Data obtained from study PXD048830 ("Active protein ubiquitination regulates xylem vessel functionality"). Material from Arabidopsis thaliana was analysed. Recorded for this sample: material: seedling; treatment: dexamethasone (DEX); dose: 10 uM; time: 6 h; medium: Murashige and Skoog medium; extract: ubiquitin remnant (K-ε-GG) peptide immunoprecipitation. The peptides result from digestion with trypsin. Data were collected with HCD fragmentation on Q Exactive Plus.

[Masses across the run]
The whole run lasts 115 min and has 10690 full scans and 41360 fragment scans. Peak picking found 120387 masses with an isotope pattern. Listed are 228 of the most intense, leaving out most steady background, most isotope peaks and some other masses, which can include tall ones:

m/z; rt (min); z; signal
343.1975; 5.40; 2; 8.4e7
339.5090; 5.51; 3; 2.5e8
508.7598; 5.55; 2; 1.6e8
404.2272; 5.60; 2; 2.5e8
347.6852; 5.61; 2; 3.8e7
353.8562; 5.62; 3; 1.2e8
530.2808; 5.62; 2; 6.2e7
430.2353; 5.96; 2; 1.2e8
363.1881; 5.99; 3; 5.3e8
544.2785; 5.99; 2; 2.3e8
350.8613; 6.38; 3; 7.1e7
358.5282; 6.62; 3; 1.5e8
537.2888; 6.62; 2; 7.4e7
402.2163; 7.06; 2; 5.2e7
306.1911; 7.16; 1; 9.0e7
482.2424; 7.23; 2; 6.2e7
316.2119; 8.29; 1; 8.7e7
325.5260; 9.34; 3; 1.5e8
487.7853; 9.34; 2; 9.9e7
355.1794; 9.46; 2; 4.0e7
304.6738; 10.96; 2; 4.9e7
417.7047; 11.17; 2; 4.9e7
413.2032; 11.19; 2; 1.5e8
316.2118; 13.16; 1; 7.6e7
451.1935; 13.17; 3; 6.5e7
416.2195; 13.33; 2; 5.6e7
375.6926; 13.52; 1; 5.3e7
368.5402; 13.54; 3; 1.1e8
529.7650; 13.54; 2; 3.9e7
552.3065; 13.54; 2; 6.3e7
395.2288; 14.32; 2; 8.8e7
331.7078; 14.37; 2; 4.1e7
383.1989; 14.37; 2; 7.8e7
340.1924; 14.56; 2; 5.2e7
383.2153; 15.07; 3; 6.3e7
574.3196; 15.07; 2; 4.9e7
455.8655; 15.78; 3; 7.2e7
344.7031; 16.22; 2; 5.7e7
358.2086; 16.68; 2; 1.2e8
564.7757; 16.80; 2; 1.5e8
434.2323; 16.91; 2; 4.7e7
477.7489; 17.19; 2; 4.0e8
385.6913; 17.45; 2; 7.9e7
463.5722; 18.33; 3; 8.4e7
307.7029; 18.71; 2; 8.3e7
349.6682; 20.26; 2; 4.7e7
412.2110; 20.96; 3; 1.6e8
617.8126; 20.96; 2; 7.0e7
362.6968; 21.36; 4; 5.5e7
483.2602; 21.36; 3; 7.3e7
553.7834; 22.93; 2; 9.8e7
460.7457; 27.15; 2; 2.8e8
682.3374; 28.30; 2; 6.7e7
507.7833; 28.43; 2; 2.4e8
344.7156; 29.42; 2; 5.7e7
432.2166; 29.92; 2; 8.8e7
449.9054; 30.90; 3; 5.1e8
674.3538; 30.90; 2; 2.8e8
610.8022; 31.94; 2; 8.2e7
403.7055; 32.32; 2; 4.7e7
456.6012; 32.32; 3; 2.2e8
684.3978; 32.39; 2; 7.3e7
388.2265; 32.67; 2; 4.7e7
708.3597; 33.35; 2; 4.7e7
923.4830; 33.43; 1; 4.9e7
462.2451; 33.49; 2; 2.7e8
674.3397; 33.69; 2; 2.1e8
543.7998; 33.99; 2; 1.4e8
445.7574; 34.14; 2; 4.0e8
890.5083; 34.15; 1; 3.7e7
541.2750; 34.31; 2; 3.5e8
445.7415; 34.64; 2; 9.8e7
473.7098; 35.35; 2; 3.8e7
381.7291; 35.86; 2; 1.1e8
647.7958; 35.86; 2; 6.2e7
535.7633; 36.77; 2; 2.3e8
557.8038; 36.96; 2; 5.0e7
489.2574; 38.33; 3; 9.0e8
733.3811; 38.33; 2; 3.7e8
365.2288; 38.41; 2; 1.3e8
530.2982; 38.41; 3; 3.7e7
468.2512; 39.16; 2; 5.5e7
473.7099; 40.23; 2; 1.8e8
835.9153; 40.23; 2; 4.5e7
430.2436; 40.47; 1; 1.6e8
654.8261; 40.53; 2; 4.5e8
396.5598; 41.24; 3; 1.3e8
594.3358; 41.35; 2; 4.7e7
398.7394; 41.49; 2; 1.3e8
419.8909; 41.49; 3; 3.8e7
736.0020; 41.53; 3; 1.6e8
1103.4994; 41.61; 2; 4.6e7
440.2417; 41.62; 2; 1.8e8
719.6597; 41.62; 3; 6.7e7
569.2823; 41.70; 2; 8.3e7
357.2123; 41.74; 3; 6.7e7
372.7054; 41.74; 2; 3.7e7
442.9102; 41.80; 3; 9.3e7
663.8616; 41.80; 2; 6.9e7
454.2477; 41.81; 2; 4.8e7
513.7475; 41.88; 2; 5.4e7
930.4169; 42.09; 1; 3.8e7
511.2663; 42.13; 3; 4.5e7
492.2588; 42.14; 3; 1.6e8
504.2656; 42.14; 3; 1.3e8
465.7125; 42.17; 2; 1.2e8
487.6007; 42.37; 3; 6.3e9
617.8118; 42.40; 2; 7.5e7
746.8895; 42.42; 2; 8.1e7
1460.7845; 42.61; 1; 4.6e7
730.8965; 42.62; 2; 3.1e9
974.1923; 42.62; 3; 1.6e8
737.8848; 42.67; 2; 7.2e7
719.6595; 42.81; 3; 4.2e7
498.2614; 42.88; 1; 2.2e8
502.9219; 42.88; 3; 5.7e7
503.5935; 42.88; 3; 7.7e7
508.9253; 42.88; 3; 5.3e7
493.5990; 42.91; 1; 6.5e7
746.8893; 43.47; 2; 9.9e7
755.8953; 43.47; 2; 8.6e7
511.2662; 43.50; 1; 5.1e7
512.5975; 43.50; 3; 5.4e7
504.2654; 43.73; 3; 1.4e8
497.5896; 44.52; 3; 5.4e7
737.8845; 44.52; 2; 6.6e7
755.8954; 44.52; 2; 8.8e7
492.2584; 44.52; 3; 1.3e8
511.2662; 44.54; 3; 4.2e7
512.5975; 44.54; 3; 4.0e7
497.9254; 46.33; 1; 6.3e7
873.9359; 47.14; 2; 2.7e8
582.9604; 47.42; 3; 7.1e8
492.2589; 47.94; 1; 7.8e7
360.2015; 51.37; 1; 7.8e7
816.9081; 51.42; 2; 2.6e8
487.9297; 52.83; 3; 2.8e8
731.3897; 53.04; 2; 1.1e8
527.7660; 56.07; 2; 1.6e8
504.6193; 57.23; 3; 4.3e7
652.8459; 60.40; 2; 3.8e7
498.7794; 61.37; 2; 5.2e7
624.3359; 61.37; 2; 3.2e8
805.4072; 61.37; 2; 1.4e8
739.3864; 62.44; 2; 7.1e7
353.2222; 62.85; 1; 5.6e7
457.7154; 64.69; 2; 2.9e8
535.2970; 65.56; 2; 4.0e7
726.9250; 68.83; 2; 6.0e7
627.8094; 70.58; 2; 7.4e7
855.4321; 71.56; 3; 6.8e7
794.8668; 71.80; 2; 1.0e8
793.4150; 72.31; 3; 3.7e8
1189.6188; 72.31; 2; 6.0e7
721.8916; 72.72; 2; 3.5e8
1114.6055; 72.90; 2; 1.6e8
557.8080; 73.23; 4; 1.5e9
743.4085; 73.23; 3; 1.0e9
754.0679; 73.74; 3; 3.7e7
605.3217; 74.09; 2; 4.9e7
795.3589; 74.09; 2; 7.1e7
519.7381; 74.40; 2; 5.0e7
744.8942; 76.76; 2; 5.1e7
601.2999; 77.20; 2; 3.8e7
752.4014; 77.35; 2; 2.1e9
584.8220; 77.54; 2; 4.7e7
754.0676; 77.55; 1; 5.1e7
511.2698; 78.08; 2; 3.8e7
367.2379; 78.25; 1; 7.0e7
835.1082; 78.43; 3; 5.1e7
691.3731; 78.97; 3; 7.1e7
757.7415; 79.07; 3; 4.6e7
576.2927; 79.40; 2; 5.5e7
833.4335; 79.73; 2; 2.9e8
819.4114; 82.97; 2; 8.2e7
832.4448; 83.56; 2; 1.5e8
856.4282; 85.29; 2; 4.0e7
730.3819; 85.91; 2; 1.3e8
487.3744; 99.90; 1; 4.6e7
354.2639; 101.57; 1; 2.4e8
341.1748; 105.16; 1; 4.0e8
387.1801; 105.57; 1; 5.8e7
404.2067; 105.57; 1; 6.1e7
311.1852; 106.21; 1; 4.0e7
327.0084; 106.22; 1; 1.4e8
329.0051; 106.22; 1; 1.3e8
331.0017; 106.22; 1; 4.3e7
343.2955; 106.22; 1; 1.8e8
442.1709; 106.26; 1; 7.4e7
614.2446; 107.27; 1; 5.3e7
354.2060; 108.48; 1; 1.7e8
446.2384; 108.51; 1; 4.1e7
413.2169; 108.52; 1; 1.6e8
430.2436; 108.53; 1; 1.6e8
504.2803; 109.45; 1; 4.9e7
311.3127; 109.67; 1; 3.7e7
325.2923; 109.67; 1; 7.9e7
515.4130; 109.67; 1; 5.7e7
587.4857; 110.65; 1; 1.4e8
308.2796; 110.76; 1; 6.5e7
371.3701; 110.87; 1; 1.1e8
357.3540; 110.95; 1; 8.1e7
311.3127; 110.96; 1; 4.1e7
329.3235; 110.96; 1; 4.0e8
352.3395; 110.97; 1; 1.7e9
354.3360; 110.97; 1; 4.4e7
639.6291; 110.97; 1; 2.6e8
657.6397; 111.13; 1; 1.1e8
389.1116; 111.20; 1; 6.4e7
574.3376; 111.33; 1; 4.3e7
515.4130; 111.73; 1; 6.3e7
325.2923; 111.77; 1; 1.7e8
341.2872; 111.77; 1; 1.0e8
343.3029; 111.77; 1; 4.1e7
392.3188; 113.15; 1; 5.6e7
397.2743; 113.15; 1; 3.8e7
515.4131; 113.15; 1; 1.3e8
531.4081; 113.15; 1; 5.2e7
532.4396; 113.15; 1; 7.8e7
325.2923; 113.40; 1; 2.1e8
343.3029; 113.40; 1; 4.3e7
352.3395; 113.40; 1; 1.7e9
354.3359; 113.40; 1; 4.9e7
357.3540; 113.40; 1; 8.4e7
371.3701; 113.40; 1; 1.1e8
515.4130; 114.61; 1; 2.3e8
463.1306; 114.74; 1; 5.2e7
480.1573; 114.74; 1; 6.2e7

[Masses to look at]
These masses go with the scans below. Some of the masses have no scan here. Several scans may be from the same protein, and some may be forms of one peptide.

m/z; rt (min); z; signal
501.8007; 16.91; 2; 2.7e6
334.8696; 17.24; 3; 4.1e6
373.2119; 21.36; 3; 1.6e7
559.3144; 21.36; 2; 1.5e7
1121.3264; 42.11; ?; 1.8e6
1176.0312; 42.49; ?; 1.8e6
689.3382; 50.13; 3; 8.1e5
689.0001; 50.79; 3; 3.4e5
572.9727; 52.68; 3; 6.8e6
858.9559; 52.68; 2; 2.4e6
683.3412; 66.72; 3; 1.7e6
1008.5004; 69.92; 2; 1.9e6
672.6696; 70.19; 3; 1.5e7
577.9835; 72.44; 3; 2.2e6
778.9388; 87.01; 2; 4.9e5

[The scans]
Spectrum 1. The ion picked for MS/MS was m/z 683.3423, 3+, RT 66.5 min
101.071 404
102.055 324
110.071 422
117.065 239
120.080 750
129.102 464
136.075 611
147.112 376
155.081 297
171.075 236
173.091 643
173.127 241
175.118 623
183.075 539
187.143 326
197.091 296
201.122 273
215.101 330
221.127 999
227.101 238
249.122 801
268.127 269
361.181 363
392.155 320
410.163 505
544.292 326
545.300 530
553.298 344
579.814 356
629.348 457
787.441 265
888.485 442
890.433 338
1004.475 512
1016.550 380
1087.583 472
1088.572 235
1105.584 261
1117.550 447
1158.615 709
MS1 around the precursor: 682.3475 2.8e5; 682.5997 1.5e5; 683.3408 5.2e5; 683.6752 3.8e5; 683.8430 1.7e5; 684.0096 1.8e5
Fragment assignments: [(175.118, "y(1) +R"), (361.181, "y(3) +AD"), (545.300, "y(5) +AI"), (787.441, "y(6) +K[GG]"), (888.485, "y(7) +T"), (1016.550, "y(8) +Q"), (1087.583, "y(9) +A"), (544.292, "y(9)^2"), (1158.615, "y(10) +A"), (579.814, "y(10)^2"), (629.348, "y(11)^2 +V"), (183.075, "b(2)-H2O"), (102.055, "a(1)"), (173.091, "a(2)"), (101.071, "immonium Q")]
Possible sequences: {"EAGSTMDVVAAQTK[GG]AIADR": "99%"}

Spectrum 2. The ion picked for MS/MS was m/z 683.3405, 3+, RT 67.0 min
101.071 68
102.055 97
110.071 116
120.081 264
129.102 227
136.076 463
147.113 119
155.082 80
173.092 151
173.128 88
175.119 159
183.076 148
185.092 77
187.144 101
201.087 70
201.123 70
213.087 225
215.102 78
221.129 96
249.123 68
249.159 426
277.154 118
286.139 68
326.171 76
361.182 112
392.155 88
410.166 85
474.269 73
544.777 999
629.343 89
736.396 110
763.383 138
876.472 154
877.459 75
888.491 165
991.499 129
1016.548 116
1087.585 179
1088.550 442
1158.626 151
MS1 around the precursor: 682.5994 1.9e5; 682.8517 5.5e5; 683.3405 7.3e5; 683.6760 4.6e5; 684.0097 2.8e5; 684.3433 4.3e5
Same precursor as scan 1. The peaks in common include that scan's y(1), y(3), y(7), y(8), y(9), y(10) and y(11)^2.
Fragment assignments: [(175.119, "y(1) +R"), (361.182, "y(3) +AD"), (474.269, "y(4) +I"), (888.491, "y(7) +TK[GG]A"), (1016.548, "y(8) +Q"), (1087.585, "y(9) +A"), (1158.626, "y(10) +A"), (629.343, "y(11)^2 +V"), (736.396, "y(13)^2 +DV"), (201.087, "b(2) +EA"), (183.076, "b(2)-H2O"), (102.055, "a(1)"), (173.092, "a(2)"), (101.071, "immonium Q")]
Possible sequences: {"EAGSTMDVVAAQTK[GG]AIADR": "99%"}

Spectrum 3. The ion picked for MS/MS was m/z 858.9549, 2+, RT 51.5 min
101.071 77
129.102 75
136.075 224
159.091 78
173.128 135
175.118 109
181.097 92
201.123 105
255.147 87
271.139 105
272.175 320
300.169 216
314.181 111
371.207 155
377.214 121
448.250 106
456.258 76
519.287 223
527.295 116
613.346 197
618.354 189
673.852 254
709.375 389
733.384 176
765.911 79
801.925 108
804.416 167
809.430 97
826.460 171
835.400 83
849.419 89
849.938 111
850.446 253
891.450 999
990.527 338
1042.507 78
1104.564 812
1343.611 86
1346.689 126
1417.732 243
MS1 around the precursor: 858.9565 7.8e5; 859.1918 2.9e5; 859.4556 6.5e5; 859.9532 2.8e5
Fragment assignments: [(175.118, "y(1) +R"), (377.214, "y(3) +TT"), (448.250, "y(4) +A"), (519.287, "y(5) +A"), (618.354, "y(6) +V"), (733.384, "y(7) +D"), (804.416, "y(8) +A"), (891.450, "y(9) +S"), (990.527, "y(10) +V"), (1104.564, "y(11) +N"), (1346.689, "y(12) +K[GG]"), (673.852, "y(12)^2"), (1417.732, "y(13) +A"), (709.375, "y(13)^2"), (765.911, "y(14)^2 +L"), (300.169, "b(2) +WL"), (371.207, "b(3) +A"), (613.346, "b(4) +K[GG]"), (826.460, "b(6) +NV"), (809.430, "b(6)-NH3"), (272.175, "a(2)"), (849.938, "prec-H2O^2"), (850.446, "prec-NH3^2"), (314.181, "AK[GG] internal"), (456.258, "K[GG]NV internal"), (527.295, "AK[GG]NV internal"), (159.091, "immonium W")]
Possible sequences: {"WLAK[GG]NVSADVAATTR": "99%"}

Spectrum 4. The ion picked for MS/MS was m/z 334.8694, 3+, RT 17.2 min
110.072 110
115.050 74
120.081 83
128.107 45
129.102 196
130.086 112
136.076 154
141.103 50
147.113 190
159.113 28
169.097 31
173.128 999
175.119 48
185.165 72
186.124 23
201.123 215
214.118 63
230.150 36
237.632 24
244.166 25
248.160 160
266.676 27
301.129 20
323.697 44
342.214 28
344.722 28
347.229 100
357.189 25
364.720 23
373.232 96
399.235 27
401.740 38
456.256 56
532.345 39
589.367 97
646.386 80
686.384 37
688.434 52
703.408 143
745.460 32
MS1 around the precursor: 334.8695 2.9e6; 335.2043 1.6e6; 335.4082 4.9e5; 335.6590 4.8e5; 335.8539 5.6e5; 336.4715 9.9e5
Fragment assignments: [(147.113, "y(1) +K"), (248.160, "y(2) +T"), (347.229, "y(3) +V"), (589.367, "y(4) +K[GG]"), (703.408, "y(5) +N"), (401.740, "y(6)^2 +V"), (201.123, "b(2) +SL"), (129.102, "y(1)-H2O"), (130.086, "y(1)-NH3"), (230.150, "y(2)-H2O"), (686.384, "y(5)-NH3"), (173.128, "a(2)"), (186.124, "VN-CO internal"), (214.118, "VN internal"), (342.214, "K[GG]V internal"), (357.189, "NK[GG] internal"), (456.256, "VNK[GG] internal")]
Possible sequences: {"SLVNK[GG]VTK": "99%"}

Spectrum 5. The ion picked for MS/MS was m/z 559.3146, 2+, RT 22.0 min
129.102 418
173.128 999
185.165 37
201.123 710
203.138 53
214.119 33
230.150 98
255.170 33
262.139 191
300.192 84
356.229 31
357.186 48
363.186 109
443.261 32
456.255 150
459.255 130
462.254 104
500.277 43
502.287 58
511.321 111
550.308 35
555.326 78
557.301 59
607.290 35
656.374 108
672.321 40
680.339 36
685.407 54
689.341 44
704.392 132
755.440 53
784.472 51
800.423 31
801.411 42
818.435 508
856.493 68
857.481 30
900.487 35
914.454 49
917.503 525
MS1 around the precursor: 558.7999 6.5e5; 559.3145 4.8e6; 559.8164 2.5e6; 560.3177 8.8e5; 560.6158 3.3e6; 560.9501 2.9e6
Relative to scan 4, this peptide measures about 115.03 Da heavier. The peaks in common include scan 4's b(2). Shifted by that mass: that scan's y(1) to 262.139 (y(2) here), y(2) to 363.186 (y(3) here), y(3) to 462.254 (y(4) here), y(4) to 704.392 (y(5) here), y(5) to 818.435 (y(6) here).
Fragment assignments: [(262.139, "y(2) +KD"), (363.186, "y(3) +T"), (462.254, "y(4) +V"), (704.392, "y(5) +K[GG]"), (818.435, "y(6) +N"), (917.503, "y(7) +V"), (459.255, "y(7)^2"), (201.123, "b(2) +SL"), (300.192, "b(3) +V"), (656.374, "b(5) +NK[GG]"), (755.440, "b(6) +V"), (856.493, "b(7) +T"), (800.423, "y(6)-H2O"), (801.411, "y(6)-NH3"), (173.128, "a(2)"), (550.308, "prec-H2O^2"), (214.119, "VN internal"), (230.150, "TK internal"), (357.186, "NK[GG] internal"), (443.261, "K[GG]VT internal"), (456.255, "VNK[GG] internal"), (555.326, "VNK[GG]V internal"), (557.301, "NK[GG]VT internal")]
Possible sequences: {"SLVNK[GG]VTKD": "99%"}

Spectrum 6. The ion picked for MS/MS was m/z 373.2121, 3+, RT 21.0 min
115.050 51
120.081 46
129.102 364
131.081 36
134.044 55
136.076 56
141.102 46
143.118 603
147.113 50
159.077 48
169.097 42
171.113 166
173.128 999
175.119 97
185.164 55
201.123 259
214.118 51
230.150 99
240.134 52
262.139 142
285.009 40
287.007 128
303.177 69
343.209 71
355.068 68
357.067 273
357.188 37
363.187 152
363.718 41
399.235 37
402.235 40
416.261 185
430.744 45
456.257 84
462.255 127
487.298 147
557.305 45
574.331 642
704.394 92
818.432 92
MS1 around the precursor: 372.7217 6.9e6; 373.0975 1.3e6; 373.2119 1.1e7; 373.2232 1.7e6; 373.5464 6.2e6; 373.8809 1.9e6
Same neutral mass as scan 5, in a different charge state. Recurring here: scan 5's b(2), y(2), y(3), y(4), y(5) and y(6).
Fragment assignments: [(134.044, "y(1) +D"), (262.139, "y(2) +K"), (363.187, "y(3) +T"), (462.255, "y(4) +V"), (704.394, "y(5) +K[GG]"), (818.432, "y(6) +N"), (201.123, "b(2) +SL"), (173.128, "a(2)"), (456.257, "VNK[GG] internal"), (557.305, "NK[GG]VT internal")]
Possible sequences: {"SLVNK[GG]VTKD": "99%"}

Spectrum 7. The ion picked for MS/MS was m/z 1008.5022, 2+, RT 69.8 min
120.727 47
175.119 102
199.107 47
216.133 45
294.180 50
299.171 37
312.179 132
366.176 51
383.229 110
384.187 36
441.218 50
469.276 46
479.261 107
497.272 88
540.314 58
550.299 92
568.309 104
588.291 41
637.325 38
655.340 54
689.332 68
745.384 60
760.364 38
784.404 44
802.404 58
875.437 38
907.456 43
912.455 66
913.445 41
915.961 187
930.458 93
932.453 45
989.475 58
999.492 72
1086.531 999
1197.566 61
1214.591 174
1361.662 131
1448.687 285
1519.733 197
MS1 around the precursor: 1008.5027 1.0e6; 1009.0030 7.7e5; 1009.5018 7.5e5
Fragment assignments: [(175.119, "y(1) +R"), (312.179, "y(2) +H"), (441.218, "y(3) +E"), (588.291, "y(4) +F"), (689.332, "y(5) +T"), (875.437, "y(7) +SV"), (932.453, "y(8) +G"), (989.475, "y(9) +G"), (1086.531, "y(10) +P"), (1214.591, "y(11) +Q"), (1361.662, "y(12) +F"), (1448.687, "y(13) +S"), (1519.733, "y(14) +A"), (760.364, "y(14)^2"), (915.961, "y(17)^2 +PTL"), (384.187, "b(5)"), (497.272, "b(6) +L"), (568.309, "b(7) +A"), (655.340, "b(8) +S"), (802.404, "b(9) +F"), (930.458, "b(10) +Q"), (1197.566, "y(11)-NH3"), (907.456, "y(17)-NH3^2"), (366.176, "b(5)-H2O"), (479.261, "b(6)-H2O"), (550.299, "b(7)-H2O"), (637.325, "b(8)-H2O"), (784.404, "b(9)-H2O"), (912.455, "b(10)-H2O"), (913.445, "b(10)-NH3"), (469.276, "a(6)"), (540.314, "a(7)"), (999.492, "prec-H2O^2"), (199.107, "PT internal"), (383.229, "APTL internal")]
Possible sequences: {"GGAPTLASFQPGGSVTFEHR": "99%"}

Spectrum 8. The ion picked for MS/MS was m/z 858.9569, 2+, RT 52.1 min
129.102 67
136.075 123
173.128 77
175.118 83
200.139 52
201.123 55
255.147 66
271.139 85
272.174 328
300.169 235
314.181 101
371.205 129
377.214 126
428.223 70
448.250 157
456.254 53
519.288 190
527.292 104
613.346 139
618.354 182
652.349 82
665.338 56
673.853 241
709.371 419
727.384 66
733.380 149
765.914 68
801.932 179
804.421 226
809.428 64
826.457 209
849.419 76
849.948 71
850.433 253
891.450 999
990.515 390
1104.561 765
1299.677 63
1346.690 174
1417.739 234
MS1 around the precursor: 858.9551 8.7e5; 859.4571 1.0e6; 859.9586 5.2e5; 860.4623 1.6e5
Same precursor as scan 3. Recurring here: scan 3's y(9), y(10), y(11), y(12), y(12)^2, y(13), y(13)^2 and y(14)^2.
Fragment assignments: [(175.118, "y(1) +R"), (377.214, "y(3) +TT"), (448.250, "y(4) +A"), (519.288, "y(5) +A"), (618.354, "y(6) +V"), (733.380, "y(7) +D"), (804.421, "y(8) +A"), (891.450, "y(9) +S"), (990.515, "y(10) +V"), (1104.561, "y(11) +N"), (1346.690, "y(12) +K[GG]"), (673.853, "y(12)^2"), (1417.739, "y(13) +A"), (709.371, "y(13)^2"), (765.914, "y(14)^2 +L"), (300.169, "b(2) +WL"), (371.205, "b(3) +A"), (613.346, "b(4) +K[GG]"), (727.384, "b(5) +N"), (826.457, "b(6) +V"), (665.338, "y(12)-NH3^2"), (809.428, "b(6)-NH3"), (272.174, "a(2)"), (849.948, "prec-H2O^2"), (850.433, "prec-NH3^2"), (314.181, "AK[GG] internal"), (428.223, "AK[GG]N internal"), (456.254, "K[GG]NV internal"), (527.292, "AK[GG]NV internal")]
Possible sequences: {"WLAK[GG]NVSADVAATTR": "99%"}

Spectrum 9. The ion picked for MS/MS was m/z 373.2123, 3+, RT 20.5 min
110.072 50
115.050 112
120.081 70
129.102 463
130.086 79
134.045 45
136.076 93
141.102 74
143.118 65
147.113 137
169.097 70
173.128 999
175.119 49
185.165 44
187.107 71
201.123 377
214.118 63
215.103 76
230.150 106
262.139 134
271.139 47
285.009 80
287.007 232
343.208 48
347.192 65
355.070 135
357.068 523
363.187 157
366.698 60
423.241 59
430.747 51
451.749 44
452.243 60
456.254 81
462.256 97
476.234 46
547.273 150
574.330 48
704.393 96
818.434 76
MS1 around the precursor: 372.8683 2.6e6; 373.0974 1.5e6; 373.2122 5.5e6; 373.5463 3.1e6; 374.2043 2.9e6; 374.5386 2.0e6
Same neutral mass as scan 5, at another charge, but 2 min earlier. The peaks in common include that scan's b(2), y(2), y(3), y(4), y(5) and y(6).
Fragment assignments: [(134.045, "y(1) +D"), (262.139, "y(2) +K"), (363.187, "y(3) +T"), (462.256, "y(4) +V"), (704.393, "y(5) +K[GG]"), (818.434, "y(6) +N"), (201.123, "b(2) +SL"), (173.128, "a(2)"), (456.254, "VNK[GG] internal")]
Possible sequences: {"SLVNK[GG]VTKD": "99%"}

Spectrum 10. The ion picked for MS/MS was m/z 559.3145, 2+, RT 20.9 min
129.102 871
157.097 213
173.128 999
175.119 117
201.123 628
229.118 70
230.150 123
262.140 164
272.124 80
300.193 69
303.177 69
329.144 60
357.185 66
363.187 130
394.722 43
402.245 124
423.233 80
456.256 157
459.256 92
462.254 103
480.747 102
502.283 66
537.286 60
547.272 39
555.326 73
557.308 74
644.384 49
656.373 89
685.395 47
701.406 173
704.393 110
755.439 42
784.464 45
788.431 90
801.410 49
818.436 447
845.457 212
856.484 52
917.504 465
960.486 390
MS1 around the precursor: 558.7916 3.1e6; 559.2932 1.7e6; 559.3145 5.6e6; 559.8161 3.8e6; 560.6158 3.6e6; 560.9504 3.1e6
The same neutral mass as scan 6, in a different charge state and at about the same time. The peaks in common include scan 6's b(2), y(2), y(3), y(4), y(5) and y(6).
Fragment assignments: [(262.140, "y(2) +KD"), (363.187, "y(3) +T"), (462.254, "y(4) +V"), (704.393, "y(5) +K[GG]"), (818.436, "y(6) +N"), (917.504, "y(7) +V"), (459.256, "y(7)^2"), (201.123, "b(2) +SL"), (300.193, "b(3) +V"), (656.373, "b(5) +NK[GG]"), (755.439, "b(6) +V"), (856.484, "b(7) +T"), (801.410, "y(6)-NH3"), (173.128, "a(2)"), (230.150, "TK internal"), (357.185, "NK[GG] internal"), (456.256, "VNK[GG] internal"), (555.326, "VNK[GG]V internal"), (557.308, "NK[GG]VT internal")]
Possible sequences: {"SLVNK[GG]VTKD": "99%"}

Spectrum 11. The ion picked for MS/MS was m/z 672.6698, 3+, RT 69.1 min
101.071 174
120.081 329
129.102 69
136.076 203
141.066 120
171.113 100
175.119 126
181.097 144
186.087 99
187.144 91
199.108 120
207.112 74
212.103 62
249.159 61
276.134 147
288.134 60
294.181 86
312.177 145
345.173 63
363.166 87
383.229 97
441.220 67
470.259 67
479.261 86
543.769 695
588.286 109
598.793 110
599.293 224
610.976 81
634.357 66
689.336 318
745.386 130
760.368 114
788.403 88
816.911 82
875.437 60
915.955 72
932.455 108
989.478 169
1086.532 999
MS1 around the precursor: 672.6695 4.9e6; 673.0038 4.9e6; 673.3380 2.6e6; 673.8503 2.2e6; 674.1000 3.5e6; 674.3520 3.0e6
Same neutral mass as scan 7, at another charge. Shared peaks include that scan's y(4), y(5), y(7), y(8), y(9), y(10), y(14)^2 and y(17)^2.
Fragment assignments: [(175.119, "y(1) +R"), (312.177, "y(2) +H"), (441.220, "y(3) +E"), (588.286, "y(4) +F"), (689.336, "y(5) +T"), (345.173, "y(5)^2"), (788.403, "y(6) +V"), (875.437, "y(7) +S"), (932.455, "y(8) +G"), (989.478, "y(9) +G"), (1086.532, "y(10) +P"), (543.769, "y(10)^2"), (760.368, "y(14)^2"), (816.911, "y(15)^2 +L"), (915.955, "y(17)^2 +PT"), (610.976, "y(17)^3"), (186.087, "b(3) +GGA"), (598.793, "y(11)-H2O^2"), (479.261, "b(6)-H2O"), (171.113, "PT-CO internal"), (181.097, "PT-H2O internal"), (199.108, "PT internal"), (212.103, "PGG internal"), (276.134, "FQ internal"), (363.166, "SFQ internal"), (383.229, "APTL internal"), (470.259, "PTLAS internal"), (101.071, "immonium Q"), (120.081, "immonium F")]
Possible sequences: {"GGAPTLASFQPGGSVTFEHR": "99%"}

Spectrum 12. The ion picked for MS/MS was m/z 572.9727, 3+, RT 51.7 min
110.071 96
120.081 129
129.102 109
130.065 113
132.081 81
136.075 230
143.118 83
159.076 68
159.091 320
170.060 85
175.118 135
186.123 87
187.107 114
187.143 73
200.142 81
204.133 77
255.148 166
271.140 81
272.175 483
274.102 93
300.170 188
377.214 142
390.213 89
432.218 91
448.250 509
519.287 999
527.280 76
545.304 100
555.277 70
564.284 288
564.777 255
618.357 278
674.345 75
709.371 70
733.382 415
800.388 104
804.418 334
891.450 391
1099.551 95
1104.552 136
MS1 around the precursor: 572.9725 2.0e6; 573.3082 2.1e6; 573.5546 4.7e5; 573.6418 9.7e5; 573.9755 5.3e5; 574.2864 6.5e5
The same neutral mass as scan 3, in a different charge state and at about the same time. Recurring here: scan 3's y(4), y(5), y(6), y(7), y(8), y(9), y(11) and y(13)^2.
Fragment assignments: [(175.118, "y(1) +R"), (377.214, "y(3) +TT"), (448.250, "y(4) +A"), (519.287, "y(5) +A"), (618.357, "y(6) +V"), (733.382, "y(7) +D"), (804.418, "y(8) +A"), (891.450, "y(9) +S"), (1104.552, "y(11) +NV"), (709.371, "y(13)^2 +AK[GG]"), (300.170, "b(2) +WL"), (1099.551, "b(9)"), (272.175, "a(2)"), (159.076, "SA internal"), (187.107, "VS internal"), (274.102, "SAD internal"), (159.091, "immonium W")]
Possible sequences: {"WLAK[GG]NVSADVAATTR": "99%"}

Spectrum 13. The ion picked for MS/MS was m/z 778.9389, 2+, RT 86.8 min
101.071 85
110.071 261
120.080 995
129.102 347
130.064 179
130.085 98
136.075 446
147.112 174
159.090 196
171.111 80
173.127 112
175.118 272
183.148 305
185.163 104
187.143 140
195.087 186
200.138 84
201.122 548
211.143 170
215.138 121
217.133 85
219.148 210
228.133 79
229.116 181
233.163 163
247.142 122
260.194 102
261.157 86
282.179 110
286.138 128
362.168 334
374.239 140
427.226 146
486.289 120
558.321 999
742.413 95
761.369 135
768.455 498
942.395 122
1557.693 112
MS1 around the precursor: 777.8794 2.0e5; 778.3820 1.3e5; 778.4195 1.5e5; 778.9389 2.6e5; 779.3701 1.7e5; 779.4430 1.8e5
Fragment assignments: [(374.239, "y(2) +K[GG]L"), (558.321, "y(4) +PS"), (768.455, "y(6) +PL"), (247.142, "b(2) +VF"), (362.168, "b(3) +D"), (219.148, "a(2)"), (427.226, "PSK[GG] internal"), (120.080, "immonium F")]
Possible sequences: {"VFDINSLPLPSK[GG]L": "90%"}

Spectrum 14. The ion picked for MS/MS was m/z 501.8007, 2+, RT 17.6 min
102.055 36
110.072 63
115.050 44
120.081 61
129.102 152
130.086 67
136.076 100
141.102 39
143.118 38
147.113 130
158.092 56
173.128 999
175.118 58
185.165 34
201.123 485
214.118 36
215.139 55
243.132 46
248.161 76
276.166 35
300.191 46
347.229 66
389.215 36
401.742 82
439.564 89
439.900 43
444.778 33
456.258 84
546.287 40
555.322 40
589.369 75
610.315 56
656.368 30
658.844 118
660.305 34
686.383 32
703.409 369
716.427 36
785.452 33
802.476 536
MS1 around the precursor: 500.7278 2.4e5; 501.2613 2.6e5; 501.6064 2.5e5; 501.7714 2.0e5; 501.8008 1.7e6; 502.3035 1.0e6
The same neutral mass as scan 4, at another charge and at about the same time. Recurring here: scan 4's b(2), y(1), y(2), y(3), y(4), y(5) and y(6)^2.
Fragment assignments: [(147.113, "y(1) +K"), (248.161, "y(2) +T"), (347.229, "y(3) +V"), (589.369, "y(4) +K[GG]"), (703.409, "y(5) +N"), (802.476, "y(6) +V"), (401.742, "y(6)^2"), (201.123, "b(2) +SL"), (300.191, "b(3) +V"), (656.368, "b(5) +NK[GG]"), (129.102, "y(1)-H2O"), (130.086, "y(1)-NH3"), (686.383, "y(5)-NH3"), (785.452, "y(6)-NH3"), (173.128, "a(2)"), (214.118, "VN internal"), (456.258, "VNK[GG] internal"), (555.322, "VNK[GG]V internal")]
Possible sequences: {"SLVNK[GG]VTK": "99%"}

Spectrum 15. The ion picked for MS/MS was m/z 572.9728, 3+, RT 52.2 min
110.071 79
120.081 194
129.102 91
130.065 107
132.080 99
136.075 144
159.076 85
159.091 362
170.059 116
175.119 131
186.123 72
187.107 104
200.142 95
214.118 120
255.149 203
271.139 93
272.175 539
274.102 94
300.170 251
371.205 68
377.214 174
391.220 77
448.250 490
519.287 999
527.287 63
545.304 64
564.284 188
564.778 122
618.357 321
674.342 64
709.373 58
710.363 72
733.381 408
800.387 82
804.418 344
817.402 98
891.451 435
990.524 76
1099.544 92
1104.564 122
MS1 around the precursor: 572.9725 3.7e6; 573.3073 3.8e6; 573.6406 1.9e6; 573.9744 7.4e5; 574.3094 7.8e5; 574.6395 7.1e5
The same precursor as scan 12. Recurring here: that scan's y(4), y(5), y(6), y(7), y(8), y(9), y(11) and y(13)^2.
Fragment assignments: [(175.119, "y(1) +R"), (377.214, "y(3) +TT"), (448.250, "y(4) +A"), (519.287, "y(5) +A"), (618.357, "y(6) +V"), (733.381, "y(7) +D"), (804.418, "y(8) +A"), (891.451, "y(9) +S"), (990.524, "y(10) +V"), (1104.564, "y(11) +N"), (709.373, "y(13)^2 +AK[GG]"), (300.170, "b(2) +WL"), (371.205, "b(3) +A"), (1099.544, "b(9)"), (710.363, "b(5)-NH3"), (272.175, "a(2)"), (159.076, "SA internal"), (186.123, "NV-CO internal"), (187.107, "VS internal"), (214.118, "NV internal"), (274.102, "SAD internal"), (159.091, "immonium W")]
Possible sequences: {"WLAK[GG]NVSADVAATTR": "99%"}

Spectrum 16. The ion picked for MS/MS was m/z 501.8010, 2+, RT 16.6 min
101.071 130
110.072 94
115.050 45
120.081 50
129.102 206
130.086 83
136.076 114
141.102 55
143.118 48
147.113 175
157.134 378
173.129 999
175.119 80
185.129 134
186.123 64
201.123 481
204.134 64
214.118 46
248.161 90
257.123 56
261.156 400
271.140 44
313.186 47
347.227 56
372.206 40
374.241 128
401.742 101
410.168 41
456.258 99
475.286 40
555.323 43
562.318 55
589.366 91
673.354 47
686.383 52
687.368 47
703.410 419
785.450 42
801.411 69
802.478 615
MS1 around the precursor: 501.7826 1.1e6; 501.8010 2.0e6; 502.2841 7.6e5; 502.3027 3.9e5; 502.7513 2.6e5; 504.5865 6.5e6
Same precursor as scan 14. Recurring here: scan 14's b(2), y(1), y(2), y(3), y(4), y(5), y(6) and y(6)^2.
Fragment assignments: [(147.113, "y(1) +K"), (248.161, "y(2) +T"), (347.227, "y(3) +V"), (589.366, "y(4) +K[GG]"), (703.410, "y(5) +N"), (802.478, "y(6) +V"), (401.742, "y(6)^2"), (201.123, "b(2) +SL"), (129.102, "y(1)-H2O"), (130.086, "y(1)-NH3"), (686.383, "y(5)-NH3"), (785.450, "y(6)-NH3"), (173.129, "a(2)"), (186.123, "VN-CO internal"), (214.118, "VN internal"), (456.258, "VNK[GG] internal"), (555.323, "VNK[GG]V internal")]
Possible sequences: {"SLVNK[GG]VTK": "99%"}

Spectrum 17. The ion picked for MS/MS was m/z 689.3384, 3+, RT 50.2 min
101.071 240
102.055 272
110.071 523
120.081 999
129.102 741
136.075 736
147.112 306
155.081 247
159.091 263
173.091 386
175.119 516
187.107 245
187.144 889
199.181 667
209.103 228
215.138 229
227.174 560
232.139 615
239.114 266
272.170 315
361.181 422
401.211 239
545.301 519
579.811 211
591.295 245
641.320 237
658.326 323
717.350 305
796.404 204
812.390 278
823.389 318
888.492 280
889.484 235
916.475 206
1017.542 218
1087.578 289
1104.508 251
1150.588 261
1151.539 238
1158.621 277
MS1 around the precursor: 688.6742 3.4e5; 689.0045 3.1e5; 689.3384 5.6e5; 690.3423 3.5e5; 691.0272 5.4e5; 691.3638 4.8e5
Fragment assignments: [(175.119, "y(1) +R"), (361.181, "y(3) +AD"), (545.301, "y(5) +AI"), (888.492, "y(7) +TK[GG]"), (1087.578, "y(9) +AQ"), (1158.621, "y(10) +A"), (579.811, "y(10)^2"), (102.055, "a(1)"), (173.091, "a(2)"), (101.071, "immonium Q")]
Possible sequences: {"EAGSTM[Oxidation]DVVAAQTK[GG]AIADR via the M+2 peak": "80%"}

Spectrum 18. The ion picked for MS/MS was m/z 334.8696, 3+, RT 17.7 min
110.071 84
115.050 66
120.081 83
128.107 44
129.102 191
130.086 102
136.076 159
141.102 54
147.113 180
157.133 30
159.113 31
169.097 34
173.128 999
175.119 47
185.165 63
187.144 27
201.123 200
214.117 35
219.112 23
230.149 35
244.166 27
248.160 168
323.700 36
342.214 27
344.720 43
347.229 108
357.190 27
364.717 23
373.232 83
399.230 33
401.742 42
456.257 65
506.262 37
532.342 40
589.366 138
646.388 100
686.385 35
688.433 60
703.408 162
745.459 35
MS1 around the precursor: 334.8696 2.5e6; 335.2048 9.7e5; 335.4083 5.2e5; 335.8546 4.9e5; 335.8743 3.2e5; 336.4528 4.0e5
The same neutral mass as scan 14, in a different charge state and at about the same time. Shared peaks include scan 14's b(2), y(1), y(2), y(3), y(4), y(5) and y(6)^2.
Fragment assignments: [(147.113, "y(1) +K"), (248.160, "y(2) +T"), (347.229, "y(3) +V"), (589.366, "y(4) +K[GG]"), (703.408, "y(5) +N"), (401.742, "y(6)^2 +V"), (201.123, "b(2) +SL"), (129.102, "y(1)-H2O"), (130.086, "y(1)-NH3"), (230.149, "y(2)-H2O"), (686.385, "y(5)-NH3"), (173.128, "a(2)"), (214.117, "VN internal"), (342.214, "K[GG]V internal"), (357.190, "NK[GG] internal"), (456.257, "VNK[GG] internal")]
Possible sequences: {"SLVNK[GG]VTK": "99%"}

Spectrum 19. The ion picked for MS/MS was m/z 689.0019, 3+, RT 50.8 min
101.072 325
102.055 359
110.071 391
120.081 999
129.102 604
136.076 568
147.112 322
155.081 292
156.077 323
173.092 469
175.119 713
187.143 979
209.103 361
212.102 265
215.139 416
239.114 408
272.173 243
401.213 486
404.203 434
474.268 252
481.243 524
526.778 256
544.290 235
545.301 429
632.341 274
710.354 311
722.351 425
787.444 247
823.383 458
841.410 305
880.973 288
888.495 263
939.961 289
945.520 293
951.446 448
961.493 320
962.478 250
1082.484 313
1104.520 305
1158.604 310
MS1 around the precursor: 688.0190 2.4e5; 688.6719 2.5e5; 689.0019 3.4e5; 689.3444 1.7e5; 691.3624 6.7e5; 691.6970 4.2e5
Fragment assignments: [(175.119, "y(1) +R"), (474.268, "y(4) +IAD"), (545.301, "y(5) +A"), (787.444, "y(6) +K[GG]"), (888.495, "y(7) +T"), (544.290, "y(9)^2 +AQ"), (1158.604, "y(10) +A"), (102.055, "a(1)"), (173.092, "a(2)"), (101.072, "immonium Q")]
Possible sequences: {"EAGSTM[Oxidation]DVVAAQTK[GG]AIADR via the M+1 peak": "70%", "EAGSTM[Oxidation]DVVAAQ[Deamidated]TK[GG]AIADR": "15%"}
A deamidated peptide is hard to tell from a heavier isotope of the unmodified one.

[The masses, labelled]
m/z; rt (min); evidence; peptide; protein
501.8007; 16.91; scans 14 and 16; SLVNK[GG]VTK; At2g38810
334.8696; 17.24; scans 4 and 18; SLVNK[GG]VTK; At2g38810
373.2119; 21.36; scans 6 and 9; SLVNK[GG]VTKD; At2g38810
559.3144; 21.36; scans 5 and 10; SLVNK[GG]VTKD; At2g38810
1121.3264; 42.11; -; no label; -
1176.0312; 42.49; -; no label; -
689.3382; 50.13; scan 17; EAGSTM[Oxidation]DVVAAQTK[GG]AIADR via the M+2 peak (uncertain); CTIMC, if the peptide is right
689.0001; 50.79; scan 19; EAGSTM[Oxidation]DVVAAQTK[GG]AIADR via the M+1 peak (uncertain); CTIMC
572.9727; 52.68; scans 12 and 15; WLAK[GG]NVSADVAATTR; CTIMC
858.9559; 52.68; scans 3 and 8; WLAK[GG]NVSADVAATTR; CTIMC
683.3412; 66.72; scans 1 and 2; EAGSTMDVVAAQTK[GG]AIADR; CTIMC
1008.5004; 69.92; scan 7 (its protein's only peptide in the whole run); GGAPTLASFQPGGSVTFEHR; TOC75-3 (rests on one peptide)
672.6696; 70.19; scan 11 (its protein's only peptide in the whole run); GGAPTLASFQPGGSVTFEHR; TOC75-3 (rests on one peptide)
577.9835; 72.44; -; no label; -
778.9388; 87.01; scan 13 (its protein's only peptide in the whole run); VFDINSLPLPSK[GG]L; T18N14.40 (rests on one peptide)

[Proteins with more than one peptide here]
- Scans 1, 2, 3, 8, 12, 15 and 19: 2 peptides of Triosephosphate isomerase, cytosolic (CTIMC, P48491). These scans cover residues 136-154 and 192-206 of its 254 residues. Scan 17 may belong here too.
- Scans 4, 5, 6, 9, 10, 14, 16 and 18: 2 peptides of Probable histone H2A variant 2 (At2g38810, Q9SII0). These scans cover residues 128-136 of its 136 residues.